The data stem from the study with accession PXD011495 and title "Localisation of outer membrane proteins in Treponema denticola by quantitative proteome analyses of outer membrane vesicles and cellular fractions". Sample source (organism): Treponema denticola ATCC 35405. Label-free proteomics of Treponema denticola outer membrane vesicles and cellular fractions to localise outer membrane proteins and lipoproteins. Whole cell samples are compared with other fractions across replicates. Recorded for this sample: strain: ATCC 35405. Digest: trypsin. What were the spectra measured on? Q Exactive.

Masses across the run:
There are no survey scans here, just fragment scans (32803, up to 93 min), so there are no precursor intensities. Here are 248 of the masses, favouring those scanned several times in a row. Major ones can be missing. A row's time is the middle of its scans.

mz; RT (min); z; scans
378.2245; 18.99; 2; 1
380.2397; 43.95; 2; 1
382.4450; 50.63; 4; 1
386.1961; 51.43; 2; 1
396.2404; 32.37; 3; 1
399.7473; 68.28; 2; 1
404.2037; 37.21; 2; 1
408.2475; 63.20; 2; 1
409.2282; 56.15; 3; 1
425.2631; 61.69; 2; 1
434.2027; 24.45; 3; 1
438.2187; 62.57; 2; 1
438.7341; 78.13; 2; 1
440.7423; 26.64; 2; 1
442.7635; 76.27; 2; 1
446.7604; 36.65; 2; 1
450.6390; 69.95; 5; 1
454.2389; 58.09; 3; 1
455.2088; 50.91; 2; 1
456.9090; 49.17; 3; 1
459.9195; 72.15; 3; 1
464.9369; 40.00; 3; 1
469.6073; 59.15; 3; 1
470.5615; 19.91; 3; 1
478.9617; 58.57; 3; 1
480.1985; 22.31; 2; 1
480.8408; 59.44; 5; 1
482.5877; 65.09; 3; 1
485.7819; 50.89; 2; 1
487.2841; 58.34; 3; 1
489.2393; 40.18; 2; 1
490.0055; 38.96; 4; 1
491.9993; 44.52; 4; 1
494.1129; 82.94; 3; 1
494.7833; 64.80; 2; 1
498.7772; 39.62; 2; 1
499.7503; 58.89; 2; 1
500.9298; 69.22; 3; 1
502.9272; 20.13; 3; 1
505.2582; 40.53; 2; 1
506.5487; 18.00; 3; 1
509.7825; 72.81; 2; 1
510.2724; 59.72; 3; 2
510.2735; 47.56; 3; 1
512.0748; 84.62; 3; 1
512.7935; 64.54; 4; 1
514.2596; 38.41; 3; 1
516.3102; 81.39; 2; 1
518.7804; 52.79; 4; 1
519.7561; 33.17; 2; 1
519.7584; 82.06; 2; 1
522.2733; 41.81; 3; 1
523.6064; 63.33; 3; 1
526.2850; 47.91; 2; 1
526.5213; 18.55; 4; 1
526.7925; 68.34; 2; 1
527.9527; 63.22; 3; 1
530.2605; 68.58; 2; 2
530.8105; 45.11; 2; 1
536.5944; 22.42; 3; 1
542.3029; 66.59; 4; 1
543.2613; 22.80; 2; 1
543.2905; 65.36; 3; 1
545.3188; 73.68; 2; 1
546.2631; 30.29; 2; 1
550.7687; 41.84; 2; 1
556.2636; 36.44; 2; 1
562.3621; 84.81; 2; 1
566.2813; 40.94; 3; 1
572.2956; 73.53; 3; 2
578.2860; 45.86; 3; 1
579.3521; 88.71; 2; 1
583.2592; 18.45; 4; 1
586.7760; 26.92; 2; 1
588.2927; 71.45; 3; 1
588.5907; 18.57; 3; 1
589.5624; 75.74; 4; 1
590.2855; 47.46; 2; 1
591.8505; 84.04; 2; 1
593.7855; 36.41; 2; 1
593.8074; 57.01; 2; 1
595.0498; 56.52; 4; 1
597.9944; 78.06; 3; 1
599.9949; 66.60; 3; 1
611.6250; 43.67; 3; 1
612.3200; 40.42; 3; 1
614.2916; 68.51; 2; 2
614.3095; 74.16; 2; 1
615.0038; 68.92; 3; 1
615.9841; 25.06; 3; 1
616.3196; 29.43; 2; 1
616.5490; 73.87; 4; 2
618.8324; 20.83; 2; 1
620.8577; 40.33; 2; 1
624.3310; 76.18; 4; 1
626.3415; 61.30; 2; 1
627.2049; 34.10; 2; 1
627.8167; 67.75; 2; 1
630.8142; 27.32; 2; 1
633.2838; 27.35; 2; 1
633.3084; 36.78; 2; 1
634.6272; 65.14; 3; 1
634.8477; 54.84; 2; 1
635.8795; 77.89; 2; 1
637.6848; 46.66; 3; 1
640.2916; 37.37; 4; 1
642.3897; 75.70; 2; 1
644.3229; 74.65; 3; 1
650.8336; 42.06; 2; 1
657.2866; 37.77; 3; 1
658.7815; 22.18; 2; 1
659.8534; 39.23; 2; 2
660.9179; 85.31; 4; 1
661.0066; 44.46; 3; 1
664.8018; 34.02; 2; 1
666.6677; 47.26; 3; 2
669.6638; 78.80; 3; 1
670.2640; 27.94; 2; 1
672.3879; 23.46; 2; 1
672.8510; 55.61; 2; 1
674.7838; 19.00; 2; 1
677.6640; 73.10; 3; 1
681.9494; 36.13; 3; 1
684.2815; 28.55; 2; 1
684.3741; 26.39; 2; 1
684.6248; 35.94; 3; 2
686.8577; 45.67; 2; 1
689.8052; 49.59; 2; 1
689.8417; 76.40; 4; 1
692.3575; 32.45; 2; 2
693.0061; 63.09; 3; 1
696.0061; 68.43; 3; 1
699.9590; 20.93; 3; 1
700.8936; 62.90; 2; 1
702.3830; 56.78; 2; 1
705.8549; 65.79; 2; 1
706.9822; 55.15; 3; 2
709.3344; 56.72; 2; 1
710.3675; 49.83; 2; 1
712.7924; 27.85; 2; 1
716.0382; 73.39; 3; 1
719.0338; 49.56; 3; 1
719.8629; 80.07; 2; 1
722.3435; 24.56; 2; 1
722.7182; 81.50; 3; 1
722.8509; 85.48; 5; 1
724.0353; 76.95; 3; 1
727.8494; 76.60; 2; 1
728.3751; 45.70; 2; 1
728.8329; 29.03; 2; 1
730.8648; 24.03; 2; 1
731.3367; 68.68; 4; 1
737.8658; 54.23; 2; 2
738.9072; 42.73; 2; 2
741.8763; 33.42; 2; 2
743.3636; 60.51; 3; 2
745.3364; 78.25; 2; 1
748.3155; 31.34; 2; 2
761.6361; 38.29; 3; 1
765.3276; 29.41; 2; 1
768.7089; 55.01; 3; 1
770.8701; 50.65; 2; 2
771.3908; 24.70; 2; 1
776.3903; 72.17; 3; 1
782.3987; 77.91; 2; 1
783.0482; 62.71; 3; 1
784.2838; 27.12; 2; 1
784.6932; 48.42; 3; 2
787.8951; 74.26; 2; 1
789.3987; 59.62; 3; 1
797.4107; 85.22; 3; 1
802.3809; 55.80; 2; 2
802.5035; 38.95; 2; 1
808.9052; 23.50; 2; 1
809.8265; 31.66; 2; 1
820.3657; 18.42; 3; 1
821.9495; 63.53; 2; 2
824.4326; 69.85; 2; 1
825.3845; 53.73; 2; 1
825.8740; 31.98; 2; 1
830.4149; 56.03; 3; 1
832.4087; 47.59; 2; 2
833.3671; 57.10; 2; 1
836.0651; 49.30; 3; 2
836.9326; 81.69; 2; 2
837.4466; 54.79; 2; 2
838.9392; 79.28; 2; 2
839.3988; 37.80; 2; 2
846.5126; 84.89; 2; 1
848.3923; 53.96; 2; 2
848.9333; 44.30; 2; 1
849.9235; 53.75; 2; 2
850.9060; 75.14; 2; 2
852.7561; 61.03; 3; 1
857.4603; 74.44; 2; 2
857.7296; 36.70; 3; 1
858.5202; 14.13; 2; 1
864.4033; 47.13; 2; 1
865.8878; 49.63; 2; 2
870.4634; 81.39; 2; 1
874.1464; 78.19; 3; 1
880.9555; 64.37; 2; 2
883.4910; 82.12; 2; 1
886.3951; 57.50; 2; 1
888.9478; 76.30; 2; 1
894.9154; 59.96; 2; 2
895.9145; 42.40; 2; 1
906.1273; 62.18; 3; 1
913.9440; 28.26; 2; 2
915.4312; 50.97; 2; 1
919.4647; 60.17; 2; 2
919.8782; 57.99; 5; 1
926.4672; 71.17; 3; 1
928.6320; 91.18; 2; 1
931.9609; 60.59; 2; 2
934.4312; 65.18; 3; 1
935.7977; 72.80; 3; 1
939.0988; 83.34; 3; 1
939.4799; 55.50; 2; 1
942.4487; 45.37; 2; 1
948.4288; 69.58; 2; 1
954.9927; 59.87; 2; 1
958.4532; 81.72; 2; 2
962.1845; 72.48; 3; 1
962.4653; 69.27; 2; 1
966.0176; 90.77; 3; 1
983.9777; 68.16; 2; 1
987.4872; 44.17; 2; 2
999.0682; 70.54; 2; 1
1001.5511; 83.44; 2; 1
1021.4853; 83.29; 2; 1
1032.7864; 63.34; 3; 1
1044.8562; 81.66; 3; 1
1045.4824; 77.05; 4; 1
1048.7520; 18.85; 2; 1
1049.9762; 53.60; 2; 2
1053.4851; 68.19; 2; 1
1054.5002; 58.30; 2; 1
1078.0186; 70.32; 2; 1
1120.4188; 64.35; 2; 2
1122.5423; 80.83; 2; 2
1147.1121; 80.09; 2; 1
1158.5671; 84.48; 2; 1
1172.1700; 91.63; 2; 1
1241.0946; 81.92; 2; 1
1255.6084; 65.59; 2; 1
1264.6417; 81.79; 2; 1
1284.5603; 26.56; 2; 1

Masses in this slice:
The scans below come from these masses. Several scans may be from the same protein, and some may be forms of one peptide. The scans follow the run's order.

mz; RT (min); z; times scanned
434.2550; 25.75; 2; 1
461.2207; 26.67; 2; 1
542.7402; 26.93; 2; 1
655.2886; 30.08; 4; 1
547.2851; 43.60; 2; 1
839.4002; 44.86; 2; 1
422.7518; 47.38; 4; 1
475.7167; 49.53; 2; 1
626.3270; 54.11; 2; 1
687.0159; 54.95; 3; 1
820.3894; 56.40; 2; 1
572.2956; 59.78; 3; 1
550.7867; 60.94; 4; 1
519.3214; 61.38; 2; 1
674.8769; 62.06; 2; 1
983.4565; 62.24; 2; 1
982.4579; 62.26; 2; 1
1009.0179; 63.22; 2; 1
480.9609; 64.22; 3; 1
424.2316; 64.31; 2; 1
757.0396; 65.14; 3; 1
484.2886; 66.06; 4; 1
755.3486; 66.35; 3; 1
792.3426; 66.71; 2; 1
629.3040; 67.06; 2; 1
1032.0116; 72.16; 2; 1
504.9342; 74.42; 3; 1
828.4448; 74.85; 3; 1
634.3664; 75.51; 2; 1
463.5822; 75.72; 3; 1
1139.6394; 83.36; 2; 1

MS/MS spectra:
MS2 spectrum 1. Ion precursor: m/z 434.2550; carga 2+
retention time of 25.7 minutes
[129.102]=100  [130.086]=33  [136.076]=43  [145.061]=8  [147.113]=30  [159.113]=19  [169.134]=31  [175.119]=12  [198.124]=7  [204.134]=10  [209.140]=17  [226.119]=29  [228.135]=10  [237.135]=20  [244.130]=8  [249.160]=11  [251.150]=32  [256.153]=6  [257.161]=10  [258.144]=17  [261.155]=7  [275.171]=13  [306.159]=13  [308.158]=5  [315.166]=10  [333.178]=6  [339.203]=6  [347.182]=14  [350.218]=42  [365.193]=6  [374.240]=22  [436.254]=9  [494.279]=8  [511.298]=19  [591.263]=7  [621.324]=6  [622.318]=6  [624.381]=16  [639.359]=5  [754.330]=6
Ranking: {"GSVLHVQK": "99%"}
Protein: FecR protein domain-containing protein (TDE_1985, Q73L80)
Annotated peaks: 147.113 y1 +K, 275.171 y2 +Q, 374.240 y3 +V, 511.298 y4 +H, 256.153 y4++, 624.381 y5 +L, 145.061 b2 +GS, 244.130 b3 +V, 129.102 y1-H2O, 130.086 y1-NH3, 257.161 y2-H2O, 258.144 y2-NH3, 226.119 b3-H2O, 339.203 b4-H2O, 350.218 VLH internal, 365.193 HVQ internal

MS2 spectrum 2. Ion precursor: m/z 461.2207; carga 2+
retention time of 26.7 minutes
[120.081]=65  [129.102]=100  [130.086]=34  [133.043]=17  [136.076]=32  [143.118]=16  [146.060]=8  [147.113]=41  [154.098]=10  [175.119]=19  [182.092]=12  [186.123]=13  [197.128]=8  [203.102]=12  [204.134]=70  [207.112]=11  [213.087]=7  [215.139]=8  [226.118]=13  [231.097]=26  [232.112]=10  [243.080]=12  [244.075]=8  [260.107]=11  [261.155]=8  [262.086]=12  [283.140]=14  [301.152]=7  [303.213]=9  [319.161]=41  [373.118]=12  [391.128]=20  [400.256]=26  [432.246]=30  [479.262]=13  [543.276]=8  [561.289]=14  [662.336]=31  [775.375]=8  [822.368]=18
Ranking: {"VC(+57.02)TELDGK": "99%"}
Protein: FecR protein domain-containing protein (TDE_1985, Q73L80)
Annotated peaks: 147.113 y1 +K, 204.134 y2 +G, 319.161 y3 +D, 432.246 y4 +L, 561.289 y5 +E, 662.336 y6 +T, 822.368 y7 +C(+57.02), 260.107 b2 +VC(+57.02), 129.102 y1-H2O, 130.086 y1-NH3, 186.123 y2-H2O, 301.152 y3-H2O, 543.276 y5-H2O, 232.112 a2, 373.118 C(+57.02)TE-H2O internal, 391.128 C(+57.02)TE internal, 133.043 imm. C(cam)

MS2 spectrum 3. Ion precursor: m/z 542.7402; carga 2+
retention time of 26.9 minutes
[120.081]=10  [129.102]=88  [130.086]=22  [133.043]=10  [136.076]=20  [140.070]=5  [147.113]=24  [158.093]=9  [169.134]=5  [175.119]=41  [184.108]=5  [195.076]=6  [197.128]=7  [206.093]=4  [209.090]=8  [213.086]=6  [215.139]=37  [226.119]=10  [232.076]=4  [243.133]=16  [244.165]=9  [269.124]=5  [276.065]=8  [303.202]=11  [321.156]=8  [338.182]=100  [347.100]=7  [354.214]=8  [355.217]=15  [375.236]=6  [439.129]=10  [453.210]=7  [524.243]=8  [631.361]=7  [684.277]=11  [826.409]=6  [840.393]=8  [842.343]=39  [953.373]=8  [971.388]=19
Ranking: {"IEGTC(+57.02)ADYR": "99%"}
Protein: Hydrolase, carbon-nitrogen family (TDE_2666, Q73JA9)
Annotated peaks: 175.119 y1 +R, 338.182 y2 +Y, 453.210 y3 +D, 524.243 y4 +A, 684.277 y5 +C(+57.02), 842.343 y7 +GT, 971.388 y8 +E, 243.133 b2 +IE, 158.093 y1-NH3, 321.156 y2-NH3, 953.373 y8-H2O, 215.139 a2, 232.076 C(+57.02)A internal, 347.100 C(+57.02)AD internal, 133.043 imm. C(cam), 136.076 imm. Y

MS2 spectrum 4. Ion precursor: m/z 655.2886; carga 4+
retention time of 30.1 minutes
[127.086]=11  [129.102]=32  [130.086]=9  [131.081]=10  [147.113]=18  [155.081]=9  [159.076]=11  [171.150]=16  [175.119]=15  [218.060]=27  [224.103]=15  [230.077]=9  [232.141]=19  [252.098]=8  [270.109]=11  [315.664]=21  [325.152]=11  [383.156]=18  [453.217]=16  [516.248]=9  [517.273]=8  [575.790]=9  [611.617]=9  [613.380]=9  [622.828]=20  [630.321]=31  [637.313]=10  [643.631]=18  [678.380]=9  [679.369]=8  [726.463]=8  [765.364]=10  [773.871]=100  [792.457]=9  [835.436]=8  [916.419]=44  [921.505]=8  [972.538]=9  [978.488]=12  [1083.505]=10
Ranking: none found

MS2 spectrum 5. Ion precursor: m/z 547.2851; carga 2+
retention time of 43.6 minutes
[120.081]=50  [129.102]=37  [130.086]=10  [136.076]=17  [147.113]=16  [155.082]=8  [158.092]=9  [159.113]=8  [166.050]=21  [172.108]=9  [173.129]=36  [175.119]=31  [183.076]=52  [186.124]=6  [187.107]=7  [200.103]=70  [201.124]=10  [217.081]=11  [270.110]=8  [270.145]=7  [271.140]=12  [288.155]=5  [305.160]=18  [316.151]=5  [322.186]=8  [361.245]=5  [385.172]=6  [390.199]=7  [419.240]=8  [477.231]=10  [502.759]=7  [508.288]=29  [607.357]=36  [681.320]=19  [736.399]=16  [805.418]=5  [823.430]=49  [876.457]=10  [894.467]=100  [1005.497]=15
Ranking: {"AQASEVSVFR": "99%"}
Protein: FecR protein domain-containing protein (TDE_1985, Q73L80)
Annotated peaks: 175.119 y1 +R, 322.186 y2 +F, 508.288 y4 +SV, 607.357 y5 +V, 736.399 y6 +E, 823.430 y7 +S, 894.467 y8 +A, 200.103 b2 +AQ, 271.140 b3 +A, 158.092 y1-NH3, 305.160 y2-NH3, 805.418 y7-H2O, 876.457 y8-H2O, 1005.497 y9-NH3, 502.759 y9-H2O++, 183.076 b2-NH3, 172.108 a2, 159.113 VS-CO internal, 187.107 VS internal, 217.081 SE internal, 316.151 SEV internal, 120.081 imm. F

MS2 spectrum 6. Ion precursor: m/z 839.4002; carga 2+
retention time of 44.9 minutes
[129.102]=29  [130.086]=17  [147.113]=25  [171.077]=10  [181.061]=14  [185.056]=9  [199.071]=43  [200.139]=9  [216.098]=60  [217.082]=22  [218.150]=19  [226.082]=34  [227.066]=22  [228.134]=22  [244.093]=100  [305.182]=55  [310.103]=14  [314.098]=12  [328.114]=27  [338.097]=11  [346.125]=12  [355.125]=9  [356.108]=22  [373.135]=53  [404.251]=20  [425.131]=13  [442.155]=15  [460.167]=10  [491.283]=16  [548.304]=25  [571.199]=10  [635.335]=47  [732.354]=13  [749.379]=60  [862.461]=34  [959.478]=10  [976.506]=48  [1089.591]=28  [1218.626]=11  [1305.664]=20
Ranking: {"NEESELNLNSGSVSAK": "99%"}
Protein: FecR protein domain-containing protein (TDE_1985, Q73L80)
Annotated peaks: 147.113 y1 +K, 218.150 y2 +A, 305.182 y3 +S, 404.251 y4 +V, 491.283 y5 +S, 548.304 y6 +G, 635.335 y7 +S, 749.379 y8 +N, 862.461 y9 +L, 976.506 y10 +N, 1089.591 y11 +L, 1218.626 y12 +E, 1305.664 y13 +S, 244.093 b2 +NE, 373.135 b3 +E, 460.167 b4 +S, 129.102 y1-H2O, 130.086 y1-NH3, 200.139 y2-H2O, 732.354 y8-NH3, 959.478 y10-NH3, 226.082 b2-H2O, 227.066 b2-NH3, 355.125 b3-H2O, 356.108 b3-NH3, 442.155 b4-H2O, 571.199 b5-H2O, 216.098 a2, 199.071 ES-H2O internal, 217.082 ES internal, 228.134 LN internal, 328.114 EES-H2O internal, 346.125 EES internal

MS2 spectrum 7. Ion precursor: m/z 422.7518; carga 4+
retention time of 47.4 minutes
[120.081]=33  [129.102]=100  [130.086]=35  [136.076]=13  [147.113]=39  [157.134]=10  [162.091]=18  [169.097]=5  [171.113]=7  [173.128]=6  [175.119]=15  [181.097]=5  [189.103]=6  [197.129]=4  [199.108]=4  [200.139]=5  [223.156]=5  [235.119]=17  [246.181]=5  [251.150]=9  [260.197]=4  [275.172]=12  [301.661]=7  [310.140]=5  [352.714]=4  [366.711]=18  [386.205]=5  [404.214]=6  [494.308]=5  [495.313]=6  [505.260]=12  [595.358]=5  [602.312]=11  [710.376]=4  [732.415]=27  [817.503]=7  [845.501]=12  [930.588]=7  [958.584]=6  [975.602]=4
Ranking: {"HLRPVELLKPTEGAK": "99%"}
Protein: FecR protein domain-containing protein (TDE_1985, Q73L80)
Annotated peaks: 147.113 y1 +K, 275.172 y3 +GA, 404.214 y4 +E, 505.260 y5 +T, 602.312 y6 +P, 301.661 y6++, 251.150 b2 +HL, 732.415 b6, 366.711 b6++, 845.501 b7 +L, 958.584 b8 +L, 129.102 y1-H2O, 130.086 y1-NH3, 200.139 y2-H2O, 386.205 y4-H2O, 223.156 a2, 817.503 a7, 930.588 a8

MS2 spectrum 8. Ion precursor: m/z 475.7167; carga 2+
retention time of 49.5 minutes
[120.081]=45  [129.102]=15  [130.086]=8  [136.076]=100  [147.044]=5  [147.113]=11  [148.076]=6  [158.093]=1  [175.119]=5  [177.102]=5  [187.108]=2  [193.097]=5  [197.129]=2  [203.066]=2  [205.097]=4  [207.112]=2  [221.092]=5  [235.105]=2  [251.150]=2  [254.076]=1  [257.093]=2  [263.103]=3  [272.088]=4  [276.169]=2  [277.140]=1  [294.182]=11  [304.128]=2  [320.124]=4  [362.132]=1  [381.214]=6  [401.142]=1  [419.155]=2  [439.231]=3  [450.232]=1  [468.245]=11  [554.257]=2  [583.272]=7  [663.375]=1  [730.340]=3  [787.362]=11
Ranking: {"YGFDSSFK": "99%"}
Protein: FecR protein domain-containing protein (TDE_1985, Q73L80)
Annotated peaks: 147.113 y1 +K, 294.182 y2 +F, 381.214 y3 +S, 468.245 y4 +S, 583.272 y5 +D, 730.340 y6 +F, 787.362 y7 +G, 221.092 b2 +YG, 129.102 y1-H2O, 130.086 y1-NH3, 276.169 y2-H2O, 450.232 y4-H2O, 193.097 a2, 177.102 GF-CO internal, 203.066 DS internal, 205.097 GF internal, 207.112 SF-CO internal, 235.105 SF internal, 263.103 FD internal, 320.124 GFD internal, 120.081 imm. F, 136.076 imm. Y

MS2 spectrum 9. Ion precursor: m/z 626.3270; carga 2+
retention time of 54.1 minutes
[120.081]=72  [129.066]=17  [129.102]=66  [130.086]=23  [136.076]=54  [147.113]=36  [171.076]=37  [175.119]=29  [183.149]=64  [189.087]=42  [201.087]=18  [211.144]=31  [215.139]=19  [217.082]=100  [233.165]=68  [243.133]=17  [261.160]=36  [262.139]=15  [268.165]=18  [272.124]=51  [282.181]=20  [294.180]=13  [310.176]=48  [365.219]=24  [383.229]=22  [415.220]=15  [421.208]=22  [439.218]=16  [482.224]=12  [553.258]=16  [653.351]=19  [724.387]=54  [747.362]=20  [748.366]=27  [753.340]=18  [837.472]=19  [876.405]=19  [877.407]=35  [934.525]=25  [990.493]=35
Ranking: {"TDTPIATIEYK": "99%"}
Protein: FecR protein domain-containing protein (TDE_1985, Q73L80)
Annotated peaks: 147.113 y1 +K, 310.176 y2 +Y, 439.218 y3 +E, 653.351 y5 +TI, 724.387 y6 +A, 837.472 y7 +I, 934.525 y8 +P, 217.082 b2 +TD, 129.102 y1-H2O, 130.086 y1-NH3, 421.208 y3-H2O, 189.087 a2, 282.181 PIA internal, 383.229 TPIA internal, 415.220 ATIE internal, 136.076 imm. Y

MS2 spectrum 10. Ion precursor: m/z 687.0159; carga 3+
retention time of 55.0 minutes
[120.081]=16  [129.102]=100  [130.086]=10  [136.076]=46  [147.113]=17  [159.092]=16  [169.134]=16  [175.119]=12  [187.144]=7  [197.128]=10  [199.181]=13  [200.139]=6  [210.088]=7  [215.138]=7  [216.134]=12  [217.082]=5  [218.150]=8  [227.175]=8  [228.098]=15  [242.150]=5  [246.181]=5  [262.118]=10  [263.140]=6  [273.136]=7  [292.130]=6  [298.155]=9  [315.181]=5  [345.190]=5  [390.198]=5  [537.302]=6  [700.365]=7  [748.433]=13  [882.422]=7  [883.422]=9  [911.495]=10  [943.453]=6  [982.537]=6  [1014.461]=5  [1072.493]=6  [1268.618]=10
Ranking: {"SKFNWKPVEGADYYQVK": "99%"}
Protein: FecR protein domain-containing protein (TDE_1985, Q73L80)
Annotated peaks: 147.113 y1 +K, 246.181 y2 +V, 537.302 y4 +YQ, 700.365 y5 +Y, 943.453 y8 +GAD, 1072.493 y9 +E, 1268.618 y11 +PV, 216.134 b2 +SK, 129.102 y1-H2O, 130.086 y1-NH3, 345.190 b3-H2O, 120.081 imm. F, 136.076 imm. Y, 159.092 imm. W

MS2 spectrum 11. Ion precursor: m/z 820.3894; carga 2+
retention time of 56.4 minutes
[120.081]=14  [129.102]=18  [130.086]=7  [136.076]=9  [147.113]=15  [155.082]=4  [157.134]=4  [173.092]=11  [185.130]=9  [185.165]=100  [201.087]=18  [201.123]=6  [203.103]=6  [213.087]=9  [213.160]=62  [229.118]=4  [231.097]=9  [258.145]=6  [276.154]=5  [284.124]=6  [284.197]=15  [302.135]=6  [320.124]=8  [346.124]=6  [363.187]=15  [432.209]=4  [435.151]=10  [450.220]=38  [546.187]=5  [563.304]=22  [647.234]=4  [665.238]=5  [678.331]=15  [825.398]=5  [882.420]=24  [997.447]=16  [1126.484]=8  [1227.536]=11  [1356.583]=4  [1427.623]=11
Ranking: {"VIAETEDGFDISSEK": "99%"}
Protein: FecR protein domain-containing protein (TDE_1985, Q73L80)
Annotated peaks: 147.113 y1 +K, 276.154 y2 +E, 363.187 y3 +S, 450.220 y4 +S, 563.304 y5 +I, 678.331 y6 +D, 825.398 y7 +F, 882.420 y8 +G, 997.447 y9 +D, 1126.484 y10 +E, 1227.536 y11 +T, 1356.583 y12 +E, 1427.623 y13 +A, 213.160 b2 +VI, 284.197 b3 +A, 129.102 y1-H2O, 130.086 y1-NH3, 258.145 y2-H2O, 432.209 y4-H2O, 185.165 a2, 157.134 IA-CO internal, 173.092 AE-CO internal, 185.130 IA internal, 201.087 AE internal, 201.123 IS internal, 203.103 ET-CO internal, 213.087 ET-H2O internal, 229.118 DI internal, 231.097 ET internal, 284.124 AET-H2O internal, 302.135 AET internal, 320.124 DGF internal, 346.124 TED internal, 435.151 DGFD internal, 120.081 imm. F

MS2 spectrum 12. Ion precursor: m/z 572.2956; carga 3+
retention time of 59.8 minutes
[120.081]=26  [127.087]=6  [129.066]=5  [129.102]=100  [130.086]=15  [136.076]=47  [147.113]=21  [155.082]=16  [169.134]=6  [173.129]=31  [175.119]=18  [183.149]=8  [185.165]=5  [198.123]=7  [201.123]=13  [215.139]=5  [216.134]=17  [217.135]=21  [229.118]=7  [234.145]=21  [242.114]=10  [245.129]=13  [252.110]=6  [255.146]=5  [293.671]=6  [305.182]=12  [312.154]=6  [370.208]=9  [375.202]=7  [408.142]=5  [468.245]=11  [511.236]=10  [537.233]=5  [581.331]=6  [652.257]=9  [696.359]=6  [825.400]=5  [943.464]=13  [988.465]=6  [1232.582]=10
Ranking: {"IPGSKPFYEDLYASK": "99%"}
Protein: FecR protein domain-containing protein (TDE_1985, Q73L80)
Annotated peaks: 147.113 y1 +K, 234.145 y2 +S, 305.182 y3 +A, 468.245 y4 +Y, 581.331 y5 +L, 696.359 y6 +D, 825.400 y7 +E, 988.465 y8 +Y, 1232.582 y10 +PF, 129.102 y1-H2O, 130.086 y1-NH3, 216.134 y2-H2O, 183.149 a2, 242.114 PGS internal, 370.208 PGSK internal, 408.142 YED internal, 537.233 PFYE internal, 652.257 PFYED internal, 120.081 imm. F, 136.076 imm. Y

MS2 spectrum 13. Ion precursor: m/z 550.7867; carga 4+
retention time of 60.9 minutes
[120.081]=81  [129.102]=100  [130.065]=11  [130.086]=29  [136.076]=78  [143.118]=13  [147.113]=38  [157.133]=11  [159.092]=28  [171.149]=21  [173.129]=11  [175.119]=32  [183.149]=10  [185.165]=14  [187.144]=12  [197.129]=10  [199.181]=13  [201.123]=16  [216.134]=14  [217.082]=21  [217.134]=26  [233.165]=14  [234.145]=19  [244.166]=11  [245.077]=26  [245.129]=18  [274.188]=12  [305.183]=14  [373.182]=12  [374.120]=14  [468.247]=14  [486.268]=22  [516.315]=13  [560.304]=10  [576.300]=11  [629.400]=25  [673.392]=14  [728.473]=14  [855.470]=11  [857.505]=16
Against scan 12, the neutral mass is about 485.25 Da heavier. Shared peaks include scan 12's y1, y2, y3 and y4.
Ranking: {"LTDRIPGSKPFYEDLYASK": "90%"}
Protein: FecR protein domain-containing protein (TDE_1985, Q73L80)
Annotated peaks: 147.113 y1 +K, 234.145 y2 +S, 305.183 y3 +A, 468.247 y4 +Y, 486.268 b4, 129.102 y1-H2O, 130.086 y1-NH3, 216.134 y2-H2O, 197.129 b2-H2O, 187.144 a2, 373.182 TDR internal, 120.081 imm. F, 136.076 imm. Y

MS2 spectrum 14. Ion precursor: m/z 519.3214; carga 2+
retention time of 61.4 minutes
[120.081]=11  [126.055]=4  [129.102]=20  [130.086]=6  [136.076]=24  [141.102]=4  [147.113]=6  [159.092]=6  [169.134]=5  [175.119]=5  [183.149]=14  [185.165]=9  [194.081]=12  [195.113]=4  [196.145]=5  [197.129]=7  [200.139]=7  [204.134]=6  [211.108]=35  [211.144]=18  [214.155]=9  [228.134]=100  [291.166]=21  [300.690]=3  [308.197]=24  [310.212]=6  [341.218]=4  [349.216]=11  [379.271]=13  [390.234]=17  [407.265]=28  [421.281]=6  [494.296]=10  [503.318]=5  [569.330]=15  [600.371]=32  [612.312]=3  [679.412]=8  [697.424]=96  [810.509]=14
Ranking: {"VQLPPLVSGK": "99%"}
Protein: FecR protein domain-containing protein (TDE_1985, Q73L80)
Annotated peaks: 147.113 y1 +K, 204.134 y2 +G, 291.166 y3 +S, 390.234 y4 +V, 503.318 y5 +L, 600.371 y6 +P, 300.690 y6++, 697.424 y7 +P, 349.216 y7++, 810.509 y8 +L, 228.134 b2 +VQ, 341.218 b3 +L, 129.102 y1-H2O, 130.086 y1-NH3, 679.412 y7-H2O, 211.108 b2-NH3, 200.139 a2, 183.149 LP-CO internal, 195.113 PP internal, 211.144 LP internal, 308.197 LPP internal, 310.212 PLV internal, 407.265 PPLV internal, 421.281 LPPL internal, 494.296 PPLVS internal

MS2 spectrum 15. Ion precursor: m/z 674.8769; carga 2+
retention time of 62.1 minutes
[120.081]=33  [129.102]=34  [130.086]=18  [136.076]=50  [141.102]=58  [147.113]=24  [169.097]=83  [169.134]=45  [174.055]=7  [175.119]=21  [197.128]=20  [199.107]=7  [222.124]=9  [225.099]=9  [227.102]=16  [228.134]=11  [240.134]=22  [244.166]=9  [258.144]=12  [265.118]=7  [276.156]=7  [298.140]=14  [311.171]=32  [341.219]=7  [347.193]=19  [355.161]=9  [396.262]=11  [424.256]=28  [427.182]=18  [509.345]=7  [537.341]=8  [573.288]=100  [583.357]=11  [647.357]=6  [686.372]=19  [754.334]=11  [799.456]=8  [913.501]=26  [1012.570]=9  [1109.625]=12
Ranking: {"APAPVNLLPEAEK": "99%"}
Protein: FecR protein domain-containing protein (TDE_1985, Q73L80)
Annotated peaks: 147.113 y1 +K, 276.156 y2 +E, 347.193 y3 +A, 573.288 y5 +PE, 686.372 y6 +L, 799.456 y7 +L, 913.501 y8 +N, 1012.570 y9 +V, 1109.625 y10 +P, 169.097 b2 +AP, 240.134 b3 +A, 129.102 y1-H2O, 130.086 y1-NH3, 258.144 y2-H2O, 222.124 b3-H2O, 141.102 a2, 169.134 PV-CO internal, 197.128 PV internal, 199.107 PE-CO internal, 227.102 PE internal, 228.134 NL internal, 298.140 PEA internal, 311.171 PVN internal, 341.219 NLL internal, 424.256 PVNL internal, 427.182 PEAE internal, 537.341 PVNLL internal

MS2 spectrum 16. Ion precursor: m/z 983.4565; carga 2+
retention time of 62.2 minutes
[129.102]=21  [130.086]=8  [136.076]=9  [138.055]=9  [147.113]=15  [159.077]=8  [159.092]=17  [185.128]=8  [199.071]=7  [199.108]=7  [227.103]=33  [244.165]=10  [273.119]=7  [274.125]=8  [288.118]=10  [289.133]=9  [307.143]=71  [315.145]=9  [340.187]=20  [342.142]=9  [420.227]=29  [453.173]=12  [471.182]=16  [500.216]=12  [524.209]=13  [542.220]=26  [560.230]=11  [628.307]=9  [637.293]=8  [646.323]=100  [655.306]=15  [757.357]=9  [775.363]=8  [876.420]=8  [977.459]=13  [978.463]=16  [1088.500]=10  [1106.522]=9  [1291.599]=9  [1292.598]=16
Ranking: {"TGGGSEALWQTTEPEIC(+57.02)K as its M+2 isotope": "95%"}
Protein: Pyrrolo-quinoline quinone repeat domain-containing protein (TDE_2698, Q73J78)
Annotated peaks: 147.113 y1 +K, 307.143 y2 +C(+57.02), 420.227 y3 +I, 646.323 y5 +PE, 775.363 y6 +E, 876.420 y7 +T, 977.459 y8 +T, 1291.599 y10 +WQ, 159.077 b2 +TG, 273.119 b4 +GG, 560.230 b7 +SEA, 1088.500 b11, 129.102 y1-H2O, 130.086 y1-NH3, 289.133 y2-H2O, 628.307 y5-H2O, 757.357 y6-H2O, 637.293 y10-H2O++, 342.142 b5-H2O, 471.182 b6-H2O, 542.220 b7-H2O, 655.306 b8-H2O, 185.128 AL internal, 199.108 EP-CO internal, 227.103 EP internal, 288.118 SEA internal, 315.145 WQ internal, 340.187 PEI internal, 500.216 PEIC(+57.02) internal, 159.092 imm. W, 978.463 y8 isotope, 1292.598 y10 isotope

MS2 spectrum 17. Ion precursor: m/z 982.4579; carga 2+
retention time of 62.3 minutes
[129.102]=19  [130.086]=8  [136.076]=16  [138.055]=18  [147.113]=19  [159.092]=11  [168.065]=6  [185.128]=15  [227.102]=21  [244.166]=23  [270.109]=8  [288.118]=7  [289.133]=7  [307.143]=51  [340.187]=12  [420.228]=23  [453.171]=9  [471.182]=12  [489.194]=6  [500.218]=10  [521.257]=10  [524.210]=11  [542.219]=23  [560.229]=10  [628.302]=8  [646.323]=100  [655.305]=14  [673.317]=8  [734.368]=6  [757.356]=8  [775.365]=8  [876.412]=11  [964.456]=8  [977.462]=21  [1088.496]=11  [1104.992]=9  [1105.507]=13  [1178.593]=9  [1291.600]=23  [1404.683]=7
Ranking: {"TGGGSEALWQTTEPEIC(+57.02)K": "99%"}
Protein: Pyrrolo-quinoline quinone repeat domain-containing protein (TDE_2698, Q73J78)
Annotated peaks: 147.113 y1 +K, 307.143 y2 +C(+57.02), 420.228 y3 +I, 646.323 y5 +PE, 775.365 y6 +E, 876.412 y7 +T, 977.462 y8 +T, 1291.600 y10 +WQ, 1404.683 y11 +L, 489.194 b6, 560.229 b7 +A, 673.317 b8 +L, 1088.496 b11 +WQT, 129.102 y1-H2O, 130.086 y1-NH3, 289.133 y2-H2O, 757.356 y6-H2O, 471.182 b6-H2O, 542.219 b7-H2O, 655.305 b8-H2O, 185.128 AL internal, 227.102 EP internal, 270.109 SEA-H2O internal, 288.118 SEA internal, 340.187 PEI internal, 500.218 PEIC(+57.02) internal, 159.092 imm. W

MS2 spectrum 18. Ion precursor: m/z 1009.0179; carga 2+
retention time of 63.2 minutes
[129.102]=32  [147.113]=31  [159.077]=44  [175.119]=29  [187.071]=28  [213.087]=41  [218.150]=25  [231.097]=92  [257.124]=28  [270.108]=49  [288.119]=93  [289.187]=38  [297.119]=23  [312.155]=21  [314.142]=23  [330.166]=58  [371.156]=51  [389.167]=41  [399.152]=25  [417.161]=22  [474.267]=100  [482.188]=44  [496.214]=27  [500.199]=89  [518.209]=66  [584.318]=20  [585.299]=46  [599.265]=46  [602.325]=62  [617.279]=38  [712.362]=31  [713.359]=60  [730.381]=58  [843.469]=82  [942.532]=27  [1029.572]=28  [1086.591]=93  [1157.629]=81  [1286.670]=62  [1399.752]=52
Ranking: {"TGETEVLEAGSVLQQGQAAK as its M+1 isotope": "99%"}
Protein: FecR protein domain-containing protein (TDE_1985, Q73L80)
Annotated peaks: 147.113 y1 +K, 218.150 y2 +A, 289.187 y3 +A, 474.267 y5 +GQ, 602.325 y6 +Q, 730.381 y7 +Q, 843.469 y8 +L, 942.532 y9 +V, 1029.572 y10 +S, 1086.591 y11 +G, 1157.629 y12 +A, 1399.752 y14 +LE, 159.077 b2 +TG, 288.119 b3 +E, 389.167 b4 +T, 518.209 b5 +E, 617.279 b6 +V, 129.102 y1-H2O, 585.299 y6-NH3, 713.359 y7-NH3, 270.108 b3-H2O, 371.156 b4-H2O, 500.199 b5-H2O, 599.265 b6-H2O, 187.071 GE internal, 213.087 ET-H2O internal, 231.097 ET internal, 257.124 QQ internal, 312.155 TEV-H2O internal, 330.166 TEV internal, 417.161 GETE internal

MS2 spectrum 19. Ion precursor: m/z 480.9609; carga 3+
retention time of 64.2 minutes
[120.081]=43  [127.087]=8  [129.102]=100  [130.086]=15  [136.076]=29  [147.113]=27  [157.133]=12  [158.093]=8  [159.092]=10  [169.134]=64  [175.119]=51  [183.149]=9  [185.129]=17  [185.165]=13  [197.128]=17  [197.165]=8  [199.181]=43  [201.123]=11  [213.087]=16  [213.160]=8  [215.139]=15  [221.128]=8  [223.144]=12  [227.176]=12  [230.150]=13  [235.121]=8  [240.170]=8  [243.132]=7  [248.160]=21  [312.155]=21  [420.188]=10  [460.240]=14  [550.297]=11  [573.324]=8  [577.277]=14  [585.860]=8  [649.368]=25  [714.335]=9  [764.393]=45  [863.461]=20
Ranking: {"IIIATKLDLPDTK": "90%"}
Protein: GTPase Obg (obg, Q73LW4)
Annotated peaks: 147.113 y1 +K, 248.160 y2 +T, 460.240 y4 +PD, 573.324 y5 +L, 227.176 b2 +II, 129.102 y1-H2O, 130.086 y1-NH3, 230.150 y2-H2O, 199.181 a2

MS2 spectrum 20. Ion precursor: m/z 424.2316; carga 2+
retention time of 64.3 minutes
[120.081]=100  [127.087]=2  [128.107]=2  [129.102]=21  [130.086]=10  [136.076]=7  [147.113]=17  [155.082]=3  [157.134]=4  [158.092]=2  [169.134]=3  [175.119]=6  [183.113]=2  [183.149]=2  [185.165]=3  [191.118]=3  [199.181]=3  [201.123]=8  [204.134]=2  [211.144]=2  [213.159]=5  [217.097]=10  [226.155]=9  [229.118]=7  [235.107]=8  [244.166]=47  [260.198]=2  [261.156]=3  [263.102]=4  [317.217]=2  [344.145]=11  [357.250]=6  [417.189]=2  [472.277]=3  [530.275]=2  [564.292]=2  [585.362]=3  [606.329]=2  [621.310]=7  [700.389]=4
Ranking: {"FDIDLPK": "99%"}
Protein: FecR protein domain-containing protein (TDE_1985, Q73L80)
Annotated peaks: 147.113 y1 +K, 244.166 y2 +P, 357.250 y3 +L, 472.277 y4 +D, 585.362 y5 +I, 700.389 y6 +D, 263.102 b2 +FD, 129.102 y1-H2O, 130.086 y1-NH3, 226.155 y2-H2O, 235.107 a2, 183.149 LP-CO internal, 201.123 DI-CO internal, 211.144 LP internal, 229.118 DI internal, 344.145 DID internal, 120.081 imm. F

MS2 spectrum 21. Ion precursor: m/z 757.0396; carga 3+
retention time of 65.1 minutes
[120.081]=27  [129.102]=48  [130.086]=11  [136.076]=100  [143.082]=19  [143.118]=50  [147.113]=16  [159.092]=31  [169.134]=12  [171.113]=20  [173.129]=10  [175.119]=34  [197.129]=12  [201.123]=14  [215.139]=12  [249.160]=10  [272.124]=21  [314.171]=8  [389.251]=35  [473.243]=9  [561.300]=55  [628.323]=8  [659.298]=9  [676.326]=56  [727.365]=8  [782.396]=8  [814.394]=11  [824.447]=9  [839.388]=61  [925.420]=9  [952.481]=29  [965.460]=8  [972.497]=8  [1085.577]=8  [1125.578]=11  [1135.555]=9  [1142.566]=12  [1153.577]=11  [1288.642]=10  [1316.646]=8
Ranking: {"AVWDRPVQNSYLYN(+0.98)GDTIR as its M+1 isotope": "90%"}
Protein: FecR protein domain-containing protein (TDE_1985, Q73L80)
Annotated peaks: 175.119 y1 +R, 389.251 y3 +TI, 561.300 y5 +GD, 676.326 y6 +N(+0.98), 839.388 y7 +Y, 171.113 b2 +AV, 628.323 b5 +WDR, 824.447 b7 +PV, 1153.577 b10 +QNS, 1316.646 b11 +Y, 659.298 y6-NH3, 143.118 a2, 1125.578 a10, 1288.642 a11, 169.134 PV-CO internal, 197.129 PV internal, 215.139 TI internal, 136.076 imm. Y, 159.092 imm. W

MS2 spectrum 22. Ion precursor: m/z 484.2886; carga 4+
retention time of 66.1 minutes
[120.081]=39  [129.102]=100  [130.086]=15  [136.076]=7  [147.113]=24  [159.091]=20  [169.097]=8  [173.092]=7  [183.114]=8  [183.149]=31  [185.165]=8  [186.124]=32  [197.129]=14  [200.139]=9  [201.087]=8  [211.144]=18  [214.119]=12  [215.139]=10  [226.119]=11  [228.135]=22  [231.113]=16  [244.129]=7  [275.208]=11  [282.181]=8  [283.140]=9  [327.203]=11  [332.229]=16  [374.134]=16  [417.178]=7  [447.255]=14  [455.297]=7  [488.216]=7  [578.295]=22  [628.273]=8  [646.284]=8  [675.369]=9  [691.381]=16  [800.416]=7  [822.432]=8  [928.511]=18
Ranking: {"LNVIPLLDKPELENAKK": "90%"}
Protein: FecR protein domain-containing protein (TDE_1985, Q73L80)
Annotated peaks: 147.113 y1 +K, 275.208 y2 +K, 928.511 y8, 228.135 b2 +LN, 327.203 b3 +V, 129.102 y1-H2O, 130.086 y1-NH3, 200.139 a2

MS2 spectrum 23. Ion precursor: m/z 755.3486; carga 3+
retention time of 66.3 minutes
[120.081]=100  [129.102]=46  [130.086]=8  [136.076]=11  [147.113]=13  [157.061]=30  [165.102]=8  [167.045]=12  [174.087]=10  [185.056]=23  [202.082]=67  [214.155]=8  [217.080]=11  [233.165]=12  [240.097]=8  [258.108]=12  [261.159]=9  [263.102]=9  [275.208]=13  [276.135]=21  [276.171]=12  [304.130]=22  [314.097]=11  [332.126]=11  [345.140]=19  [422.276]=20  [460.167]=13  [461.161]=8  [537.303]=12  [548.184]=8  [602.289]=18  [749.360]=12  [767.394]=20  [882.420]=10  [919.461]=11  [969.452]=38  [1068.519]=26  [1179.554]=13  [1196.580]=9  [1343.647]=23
Ranking: {"SNFDSEQIFQVSDTEDFKK": "99%"}
Protein: FecR protein domain-containing protein (TDE_1985, Q73L80)
Annotated peaks: 147.113 y1 +K, 275.208 y2 +K, 422.276 y3 +F, 537.303 y4 +D, 767.394 y6 +TE, 882.420 y7 +D, 969.452 y8 +S, 1068.519 y9 +V, 1196.580 y10 +Q, 1343.647 y11 +F, 202.082 b2 +SN, 129.102 y1-H2O, 130.086 y1-NH3, 1179.554 y10-NH3, 185.056 b2-NH3, 332.126 b3-NH3, 174.087 a2, 217.080 SE internal, 233.165 IF-CO internal, 240.097 EQ-H2O internal, 258.108 EQ internal, 261.159 IF internal, 263.102 FD internal, 276.135 FQ internal, 276.171 FK internal, 345.140 SEQ internal, 460.167 DSEQ internal, 120.081 imm. F

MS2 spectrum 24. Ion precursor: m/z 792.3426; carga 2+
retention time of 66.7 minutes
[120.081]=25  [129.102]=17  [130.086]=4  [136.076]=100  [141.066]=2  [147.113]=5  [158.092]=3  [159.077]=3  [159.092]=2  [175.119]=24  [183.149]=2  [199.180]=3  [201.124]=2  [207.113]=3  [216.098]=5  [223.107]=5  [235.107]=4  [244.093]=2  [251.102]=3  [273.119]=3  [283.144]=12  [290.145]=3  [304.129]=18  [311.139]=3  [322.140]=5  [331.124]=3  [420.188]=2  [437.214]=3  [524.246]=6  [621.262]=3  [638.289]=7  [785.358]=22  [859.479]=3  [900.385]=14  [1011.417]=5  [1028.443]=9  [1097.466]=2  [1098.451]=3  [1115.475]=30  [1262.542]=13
Ranking: {"ASYFSQDFNSFDR": "99%"}
Protein: Pyrrolo-quinoline quinone repeat domain-containing protein (TDE_2698, Q73J78)
Annotated peaks: 175.119 y1 +R, 290.145 y2 +D, 437.214 y3 +F, 524.246 y4 +S, 638.289 y5 +N, 785.358 y6 +F, 900.385 y7 +D, 1028.443 y8 +Q, 1115.475 y9 +S, 1262.542 y10 +F, 159.077 b2 +AS, 322.140 b3 +Y, 158.092 y1-NH3, 273.119 y2-NH3, 420.188 y3-NH3, 621.262 y5-NH3, 1011.417 y8-NH3, 1097.466 y9-H2O, 1098.451 y9-NH3, 141.066 b2-H2O, 304.129 b3-H2O, 207.113 FS-CO internal, 216.098 SQ internal, 223.107 SY-CO internal, 235.107 FS internal, 244.093 QD internal, 251.102 SY internal, 283.144 YF-CO internal, 311.139 YF internal, 331.124 SQD internal, 120.081 imm. F, 136.076 imm. Y

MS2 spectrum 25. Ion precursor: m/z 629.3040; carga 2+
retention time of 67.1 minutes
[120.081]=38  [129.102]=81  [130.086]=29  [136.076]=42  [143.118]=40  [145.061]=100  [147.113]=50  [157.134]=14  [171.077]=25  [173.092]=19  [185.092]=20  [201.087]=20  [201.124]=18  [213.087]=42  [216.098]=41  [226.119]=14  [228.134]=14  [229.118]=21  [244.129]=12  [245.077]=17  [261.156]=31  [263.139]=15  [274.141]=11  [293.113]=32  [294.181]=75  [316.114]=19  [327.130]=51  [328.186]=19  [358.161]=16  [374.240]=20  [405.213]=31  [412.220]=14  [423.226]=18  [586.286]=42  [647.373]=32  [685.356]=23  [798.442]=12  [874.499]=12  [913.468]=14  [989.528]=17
Ranking: {"SGAEDLVYEFK": "99%"}
Protein: FecR protein domain-containing protein (TDE_1985, Q73L80)
Annotated peaks: 147.113 y1 +K, 294.181 y2 +F, 423.226 y3 +E, 586.286 y4 +Y, 685.356 y5 +V, 798.442 y6 +L, 913.468 y7 +D, 145.061 b2 +SG, 216.098 b3 +A, 129.102 y1-H2O, 130.086 y1-NH3, 405.213 y3-H2O, 327.130 b4-H2O, 173.092 AE-CO internal, 201.087 AE internal, 201.124 DL-CO internal, 229.118 DL internal, 245.077 ED internal, 263.139 VY internal, 293.113 YE internal, 316.114 AED internal, 328.186 DLV internal, 358.161 EDL internal, 120.081 imm. F, 136.076 imm. Y

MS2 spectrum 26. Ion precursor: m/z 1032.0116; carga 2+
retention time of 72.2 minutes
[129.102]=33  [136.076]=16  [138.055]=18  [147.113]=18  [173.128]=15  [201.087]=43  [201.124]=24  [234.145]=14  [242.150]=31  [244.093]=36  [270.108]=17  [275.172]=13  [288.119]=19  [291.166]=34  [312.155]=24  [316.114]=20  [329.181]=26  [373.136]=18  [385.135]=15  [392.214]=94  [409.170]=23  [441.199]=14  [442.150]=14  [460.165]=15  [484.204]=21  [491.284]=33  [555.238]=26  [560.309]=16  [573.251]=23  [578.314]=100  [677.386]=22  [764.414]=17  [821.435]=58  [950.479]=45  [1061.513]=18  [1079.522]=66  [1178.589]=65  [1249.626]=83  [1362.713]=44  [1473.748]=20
Ranking: {"GDAESLQLAVEEGSVSVTGSK": "99%"}
Protein: FecR protein domain-containing protein (TDE_1985, Q73L80)
Annotated peaks: 147.113 y1 +K, 234.145 y2 +S, 291.166 y3 +G, 392.214 y4 +T, 491.284 y5 +V, 578.314 y6 +S, 677.386 y7 +V, 764.414 y8 +S, 821.435 y9 +G, 950.479 y10 +E, 1079.522 y11 +E, 1178.589 y12 +V, 1249.626 y13 +A, 1362.713 y14 +L, 244.093 b3 +GDA, 373.136 b4 +E, 460.165 b5 +S, 573.251 b6 +L, 129.102 y1-H2O, 560.309 y6-H2O, 1061.513 y11-H2O, 1473.748 y15-NH3, 555.238 b6-H2O, 173.128 SL-CO internal, 201.087 AE internal, 201.124 SL internal, 242.150 LQ internal, 270.108 AES-H2O internal, 288.119 AES internal, 316.114 DAE internal, 329.181 SLQ internal

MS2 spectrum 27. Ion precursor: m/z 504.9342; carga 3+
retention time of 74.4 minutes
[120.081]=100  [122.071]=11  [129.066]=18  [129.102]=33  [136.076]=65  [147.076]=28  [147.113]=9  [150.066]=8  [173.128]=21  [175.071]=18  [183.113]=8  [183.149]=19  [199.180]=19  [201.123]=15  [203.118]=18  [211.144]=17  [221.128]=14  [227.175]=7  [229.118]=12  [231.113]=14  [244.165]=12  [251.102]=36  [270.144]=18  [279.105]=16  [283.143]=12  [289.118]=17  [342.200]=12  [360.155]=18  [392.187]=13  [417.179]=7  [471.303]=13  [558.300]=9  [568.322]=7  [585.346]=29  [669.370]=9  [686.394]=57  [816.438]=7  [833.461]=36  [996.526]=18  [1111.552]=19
Ranking: {"SSLLDYFTNARPK as its M+1 isotope": "99%"}
Protein: GTPase Obg (obg, Q73LW4)
Annotated peaks: 147.113 y1 +K, 244.165 y2 +P, 471.303 y4 +AR, 585.346 y5 +N, 686.394 y6 +T, 833.461 y7 +F, 996.526 y8 +Y, 1111.552 y9 +D, 669.370 y11++ +LL, 175.071 b2 +SS, 129.102 y1-H2O, 568.322 y5-NH3, 816.438 y7-NH3, 270.144 b3-H2O, 147.076 a2, 173.128 SL-CO internal, 183.113 SL-H2O internal, 199.180 LL-CO internal, 201.123 SL internal, 227.175 LL internal, 229.118 LD internal, 342.200 LLD internal, 120.081 imm. F, 136.076 imm. Y

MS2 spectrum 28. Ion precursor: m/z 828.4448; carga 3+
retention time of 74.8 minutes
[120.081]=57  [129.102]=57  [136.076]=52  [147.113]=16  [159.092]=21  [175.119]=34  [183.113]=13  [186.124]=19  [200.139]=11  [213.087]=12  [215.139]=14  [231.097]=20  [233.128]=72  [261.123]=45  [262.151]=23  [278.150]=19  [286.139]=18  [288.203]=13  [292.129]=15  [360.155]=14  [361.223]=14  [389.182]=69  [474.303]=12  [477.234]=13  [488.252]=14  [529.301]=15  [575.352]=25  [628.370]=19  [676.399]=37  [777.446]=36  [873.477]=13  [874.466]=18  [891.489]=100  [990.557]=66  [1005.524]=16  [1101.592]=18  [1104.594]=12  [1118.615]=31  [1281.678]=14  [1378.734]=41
Ranking: no reliable match

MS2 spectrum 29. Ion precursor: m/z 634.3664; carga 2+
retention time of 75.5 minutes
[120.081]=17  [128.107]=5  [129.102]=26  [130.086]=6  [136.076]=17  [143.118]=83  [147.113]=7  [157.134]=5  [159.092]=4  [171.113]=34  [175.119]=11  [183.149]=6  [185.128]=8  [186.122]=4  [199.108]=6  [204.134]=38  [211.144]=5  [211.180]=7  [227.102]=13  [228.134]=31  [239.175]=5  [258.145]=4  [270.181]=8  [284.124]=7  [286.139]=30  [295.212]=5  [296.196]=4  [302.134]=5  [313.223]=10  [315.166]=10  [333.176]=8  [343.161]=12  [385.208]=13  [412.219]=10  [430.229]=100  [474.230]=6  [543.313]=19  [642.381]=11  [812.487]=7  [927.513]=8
Ranking: {"GLGIDGIVLPEGK": "99%"}
Protein: FecR protein domain-containing protein (TDE_1985, Q73L80)
Annotated peaks: 147.113 y1 +K, 204.134 y2 +G, 333.176 y3 +E, 430.229 y4 +P, 543.313 y5 +L, 642.381 y6 +V, 812.487 y8 +GI, 927.513 y9 +D, 171.113 b2 +GL, 228.134 b3 +G, 129.102 y1-H2O, 130.086 y1-NH3, 186.122 y2-H2O, 315.166 y3-H2O, 412.219 y4-H2O, 143.118 a2, 183.149 LP-CO internal, 199.108 PE-CO internal, 211.144 LP internal, 227.102 PE internal, 270.181 GIV internal, 284.124 PEG internal, 286.139 GID internal, 343.161 GIDG internal, 385.208 DGIV internal

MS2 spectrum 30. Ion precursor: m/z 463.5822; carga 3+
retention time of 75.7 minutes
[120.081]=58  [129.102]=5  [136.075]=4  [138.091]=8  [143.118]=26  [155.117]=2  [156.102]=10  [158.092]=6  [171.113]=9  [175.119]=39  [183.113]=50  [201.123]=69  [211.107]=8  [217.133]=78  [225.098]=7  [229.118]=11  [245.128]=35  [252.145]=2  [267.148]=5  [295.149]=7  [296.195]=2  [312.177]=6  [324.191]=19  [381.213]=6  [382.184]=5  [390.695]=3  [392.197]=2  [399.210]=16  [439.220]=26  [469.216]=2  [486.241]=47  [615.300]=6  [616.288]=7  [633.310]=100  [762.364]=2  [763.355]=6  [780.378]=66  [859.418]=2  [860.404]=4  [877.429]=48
Ranking: {"EVLGIPFFSSHR": "99%"}
Protein: FecR protein domain-containing protein (TDE_1985, Q73L80)
Annotated peaks: 175.119 y1 +R, 312.177 y2 +H, 399.210 y3 +S, 486.241 y4 +S, 633.310 y5 +F, 780.378 y6 +F, 390.695 y6++, 877.429 y7 +P, 439.220 y7++, 229.118 b2 +EV, 158.092 y1-NH3, 295.149 y2-NH3, 382.184 y3-NH3, 469.216 y4-NH3, 615.300 y5-H2O, 616.288 y5-NH3, 762.364 y6-H2O, 763.355 y6-NH3, 859.418 y7-H2O, 860.404 y7-NH3, 211.107 b2-H2O, 324.191 b3-H2O, 381.213 b4-H2O, 201.123 a2, 143.118 LG-CO internal, 171.113 LG internal, 217.133 PF-CO internal, 225.098 SH internal, 245.128 PF internal, 392.197 PFF internal, 120.081 imm. F

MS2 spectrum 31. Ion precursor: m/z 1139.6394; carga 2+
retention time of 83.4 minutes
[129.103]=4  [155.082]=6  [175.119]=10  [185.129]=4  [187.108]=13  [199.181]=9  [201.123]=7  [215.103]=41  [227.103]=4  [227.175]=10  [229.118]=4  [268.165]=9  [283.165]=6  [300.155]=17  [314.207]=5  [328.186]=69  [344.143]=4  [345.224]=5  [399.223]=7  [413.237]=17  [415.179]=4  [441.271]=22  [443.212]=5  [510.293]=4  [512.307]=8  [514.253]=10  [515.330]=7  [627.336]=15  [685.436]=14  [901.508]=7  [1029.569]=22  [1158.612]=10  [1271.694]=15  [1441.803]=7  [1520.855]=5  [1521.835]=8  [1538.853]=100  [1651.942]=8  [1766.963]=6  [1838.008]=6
Ranking: {"DVIIADIPGILEGASEGIGLGIR": "99%"}
Protein: GTPase Obg (obg, Q73LW4)
Annotated peaks: 175.119 y1 +R, 345.224 y3 +GI, 515.330 y5 +GL, 685.436 y7 +GI, 901.508 y9 +SE, 1029.569 y11 +GA, 1158.612 y12 +E, 1271.694 y13 +L, 1441.803 y15 +GI, 1538.853 y16 +P, 1651.942 y17 +I, 1766.963 y18 +D, 1838.008 y19 +A, 215.103 b2 +DV, 328.186 b3 +I, 441.271 b4 +I, 512.307 b5 +A, 627.336 b6 +D, 1520.855 y16-H2O, 1521.835 y16-NH3, 187.108 a2, 155.082 PG internal, 185.129 IA internal, 199.181 II-CO internal, 201.123 DI-CO internal, 227.175 II internal, 229.118 DI internal, 268.165 IPG internal, 300.155 IAD internal, 413.237 IIAD internal, 510.293 PGILE internal

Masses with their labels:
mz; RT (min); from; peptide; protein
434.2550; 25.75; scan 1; GSVLHVQK; FecR protein domain-containing protein (Q73L80)
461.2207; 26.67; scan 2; VC(+57.02)TELDGK; FecR protein domain-containing protein (Q73L80)
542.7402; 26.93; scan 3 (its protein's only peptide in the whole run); IEGTC(+57.02)ADYR; Hydrolase, carbon-nitrogen family (Q73JA9) (rests on one peptide)
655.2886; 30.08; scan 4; not assigned; -
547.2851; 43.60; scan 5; AQASEVSVFR; FecR protein domain-containing protein (Q73L80)
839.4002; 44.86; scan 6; NEESELNLNSGSVSAK; FecR protein domain-containing protein (Q73L80)
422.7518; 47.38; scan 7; HLRPVELLKPTEGAK; FecR protein domain-containing protein (Q73L80)
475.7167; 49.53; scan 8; YGFDSSFK; FecR protein domain-containing protein (Q73L80)
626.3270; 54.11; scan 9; TDTPIATIEYK; FecR protein domain-containing protein (Q73L80)
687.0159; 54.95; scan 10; SKFNWKPVEGADYYQVK; FecR protein domain-containing protein (Q73L80)
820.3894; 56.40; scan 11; VIAETEDGFDISSEK; FecR protein domain-containing protein (Q73L80)
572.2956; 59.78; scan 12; IPGSKPFYEDLYASK; FecR protein domain-containing protein (Q73L80)
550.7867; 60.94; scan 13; LTDRIPGSKPFYEDLYASK; FecR protein domain-containing protein (Q73L80)
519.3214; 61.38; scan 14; VQLPPLVSGK; FecR protein domain-containing protein (Q73L80)
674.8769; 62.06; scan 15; APAPVNLLPEAEK; FecR protein domain-containing protein (Q73L80)
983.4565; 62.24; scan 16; TGGGSEALWQTTEPEIC(+57.02)K as its M+2 isotope; Pyrrolo-quinoline quinone repeat domain-containing protein (Q73J78)
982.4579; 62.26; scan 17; TGGGSEALWQTTEPEIC(+57.02)K; Pyrrolo-quinoline quinone repeat domain-containing protein (Q73J78)
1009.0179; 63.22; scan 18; TGETEVLEAGSVLQQGQAAK as its M+1 isotope; FecR protein domain-containing protein (Q73L80)
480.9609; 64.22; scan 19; IIIATKLDLPDTK; obg
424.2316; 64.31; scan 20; FDIDLPK; FecR protein domain-containing protein (Q73L80)
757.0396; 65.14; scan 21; AVWDRPVQNSYLYN(+0.98)GDTIR as its M+1 isotope; FecR protein domain-containing protein (Q73L80)
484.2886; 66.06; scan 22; LNVIPLLDKPELENAKK; FecR protein domain-containing protein (Q73L80)
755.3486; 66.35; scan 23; SNFDSEQIFQVSDTEDFKK; FecR protein domain-containing protein (Q73L80)
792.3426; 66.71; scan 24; ASYFSQDFNSFDR; Pyrrolo-quinoline quinone repeat domain-containing protein (Q73J78)
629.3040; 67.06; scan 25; SGAEDLVYEFK; FecR protein domain-containing protein (Q73L80)
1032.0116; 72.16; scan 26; GDAESLQLAVEEGSVSVTGSK; FecR protein domain-containing protein (Q73L80)
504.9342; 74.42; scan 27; SSLLDYFTNARPK as its M+1 isotope; obg
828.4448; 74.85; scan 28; not assigned; -
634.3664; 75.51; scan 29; GLGIDGIVLPEGK; FecR protein domain-containing protein (Q73L80)
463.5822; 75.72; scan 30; EVLGIPFFSSHR; FecR protein domain-containing protein (Q73L80)
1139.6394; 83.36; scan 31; DVIIADIPGILEGASEGIGLGIR; obg

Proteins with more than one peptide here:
- Scans 1, 2, 5, 6, 7, 8, 9, 10, 11, 12, 13, 14, 15, 18, 20, 21, 22, 23, 25, 26, 29 and 30: 22 peptides of FecR protein domain-containing protein (TDE_1985, Q73L80). These scans cover residues 48-58, 70-88, 123-138, 158-206, 302-314, 380-397, 531-549, 558-570, 575-582, 591-607, 617-652, 697-711, 758-767, 772-786, 810-821, 857-867 and 903-909 of its 924 residues.
- Scans 16, 17 and 24: 2 peptides of Pyrrolo-quinoline quinone repeat domain-containing protein (TDE_2698, Q73J78). These scans cover residues 219-236 and 415-427 of its 547 residues.
- Scans 19, 27 and 31: 3 peptides of GTPase Obg (obg, Q73LW4). These scans cover residues 175-187, 210-232 and 278-290 of its 382 residues.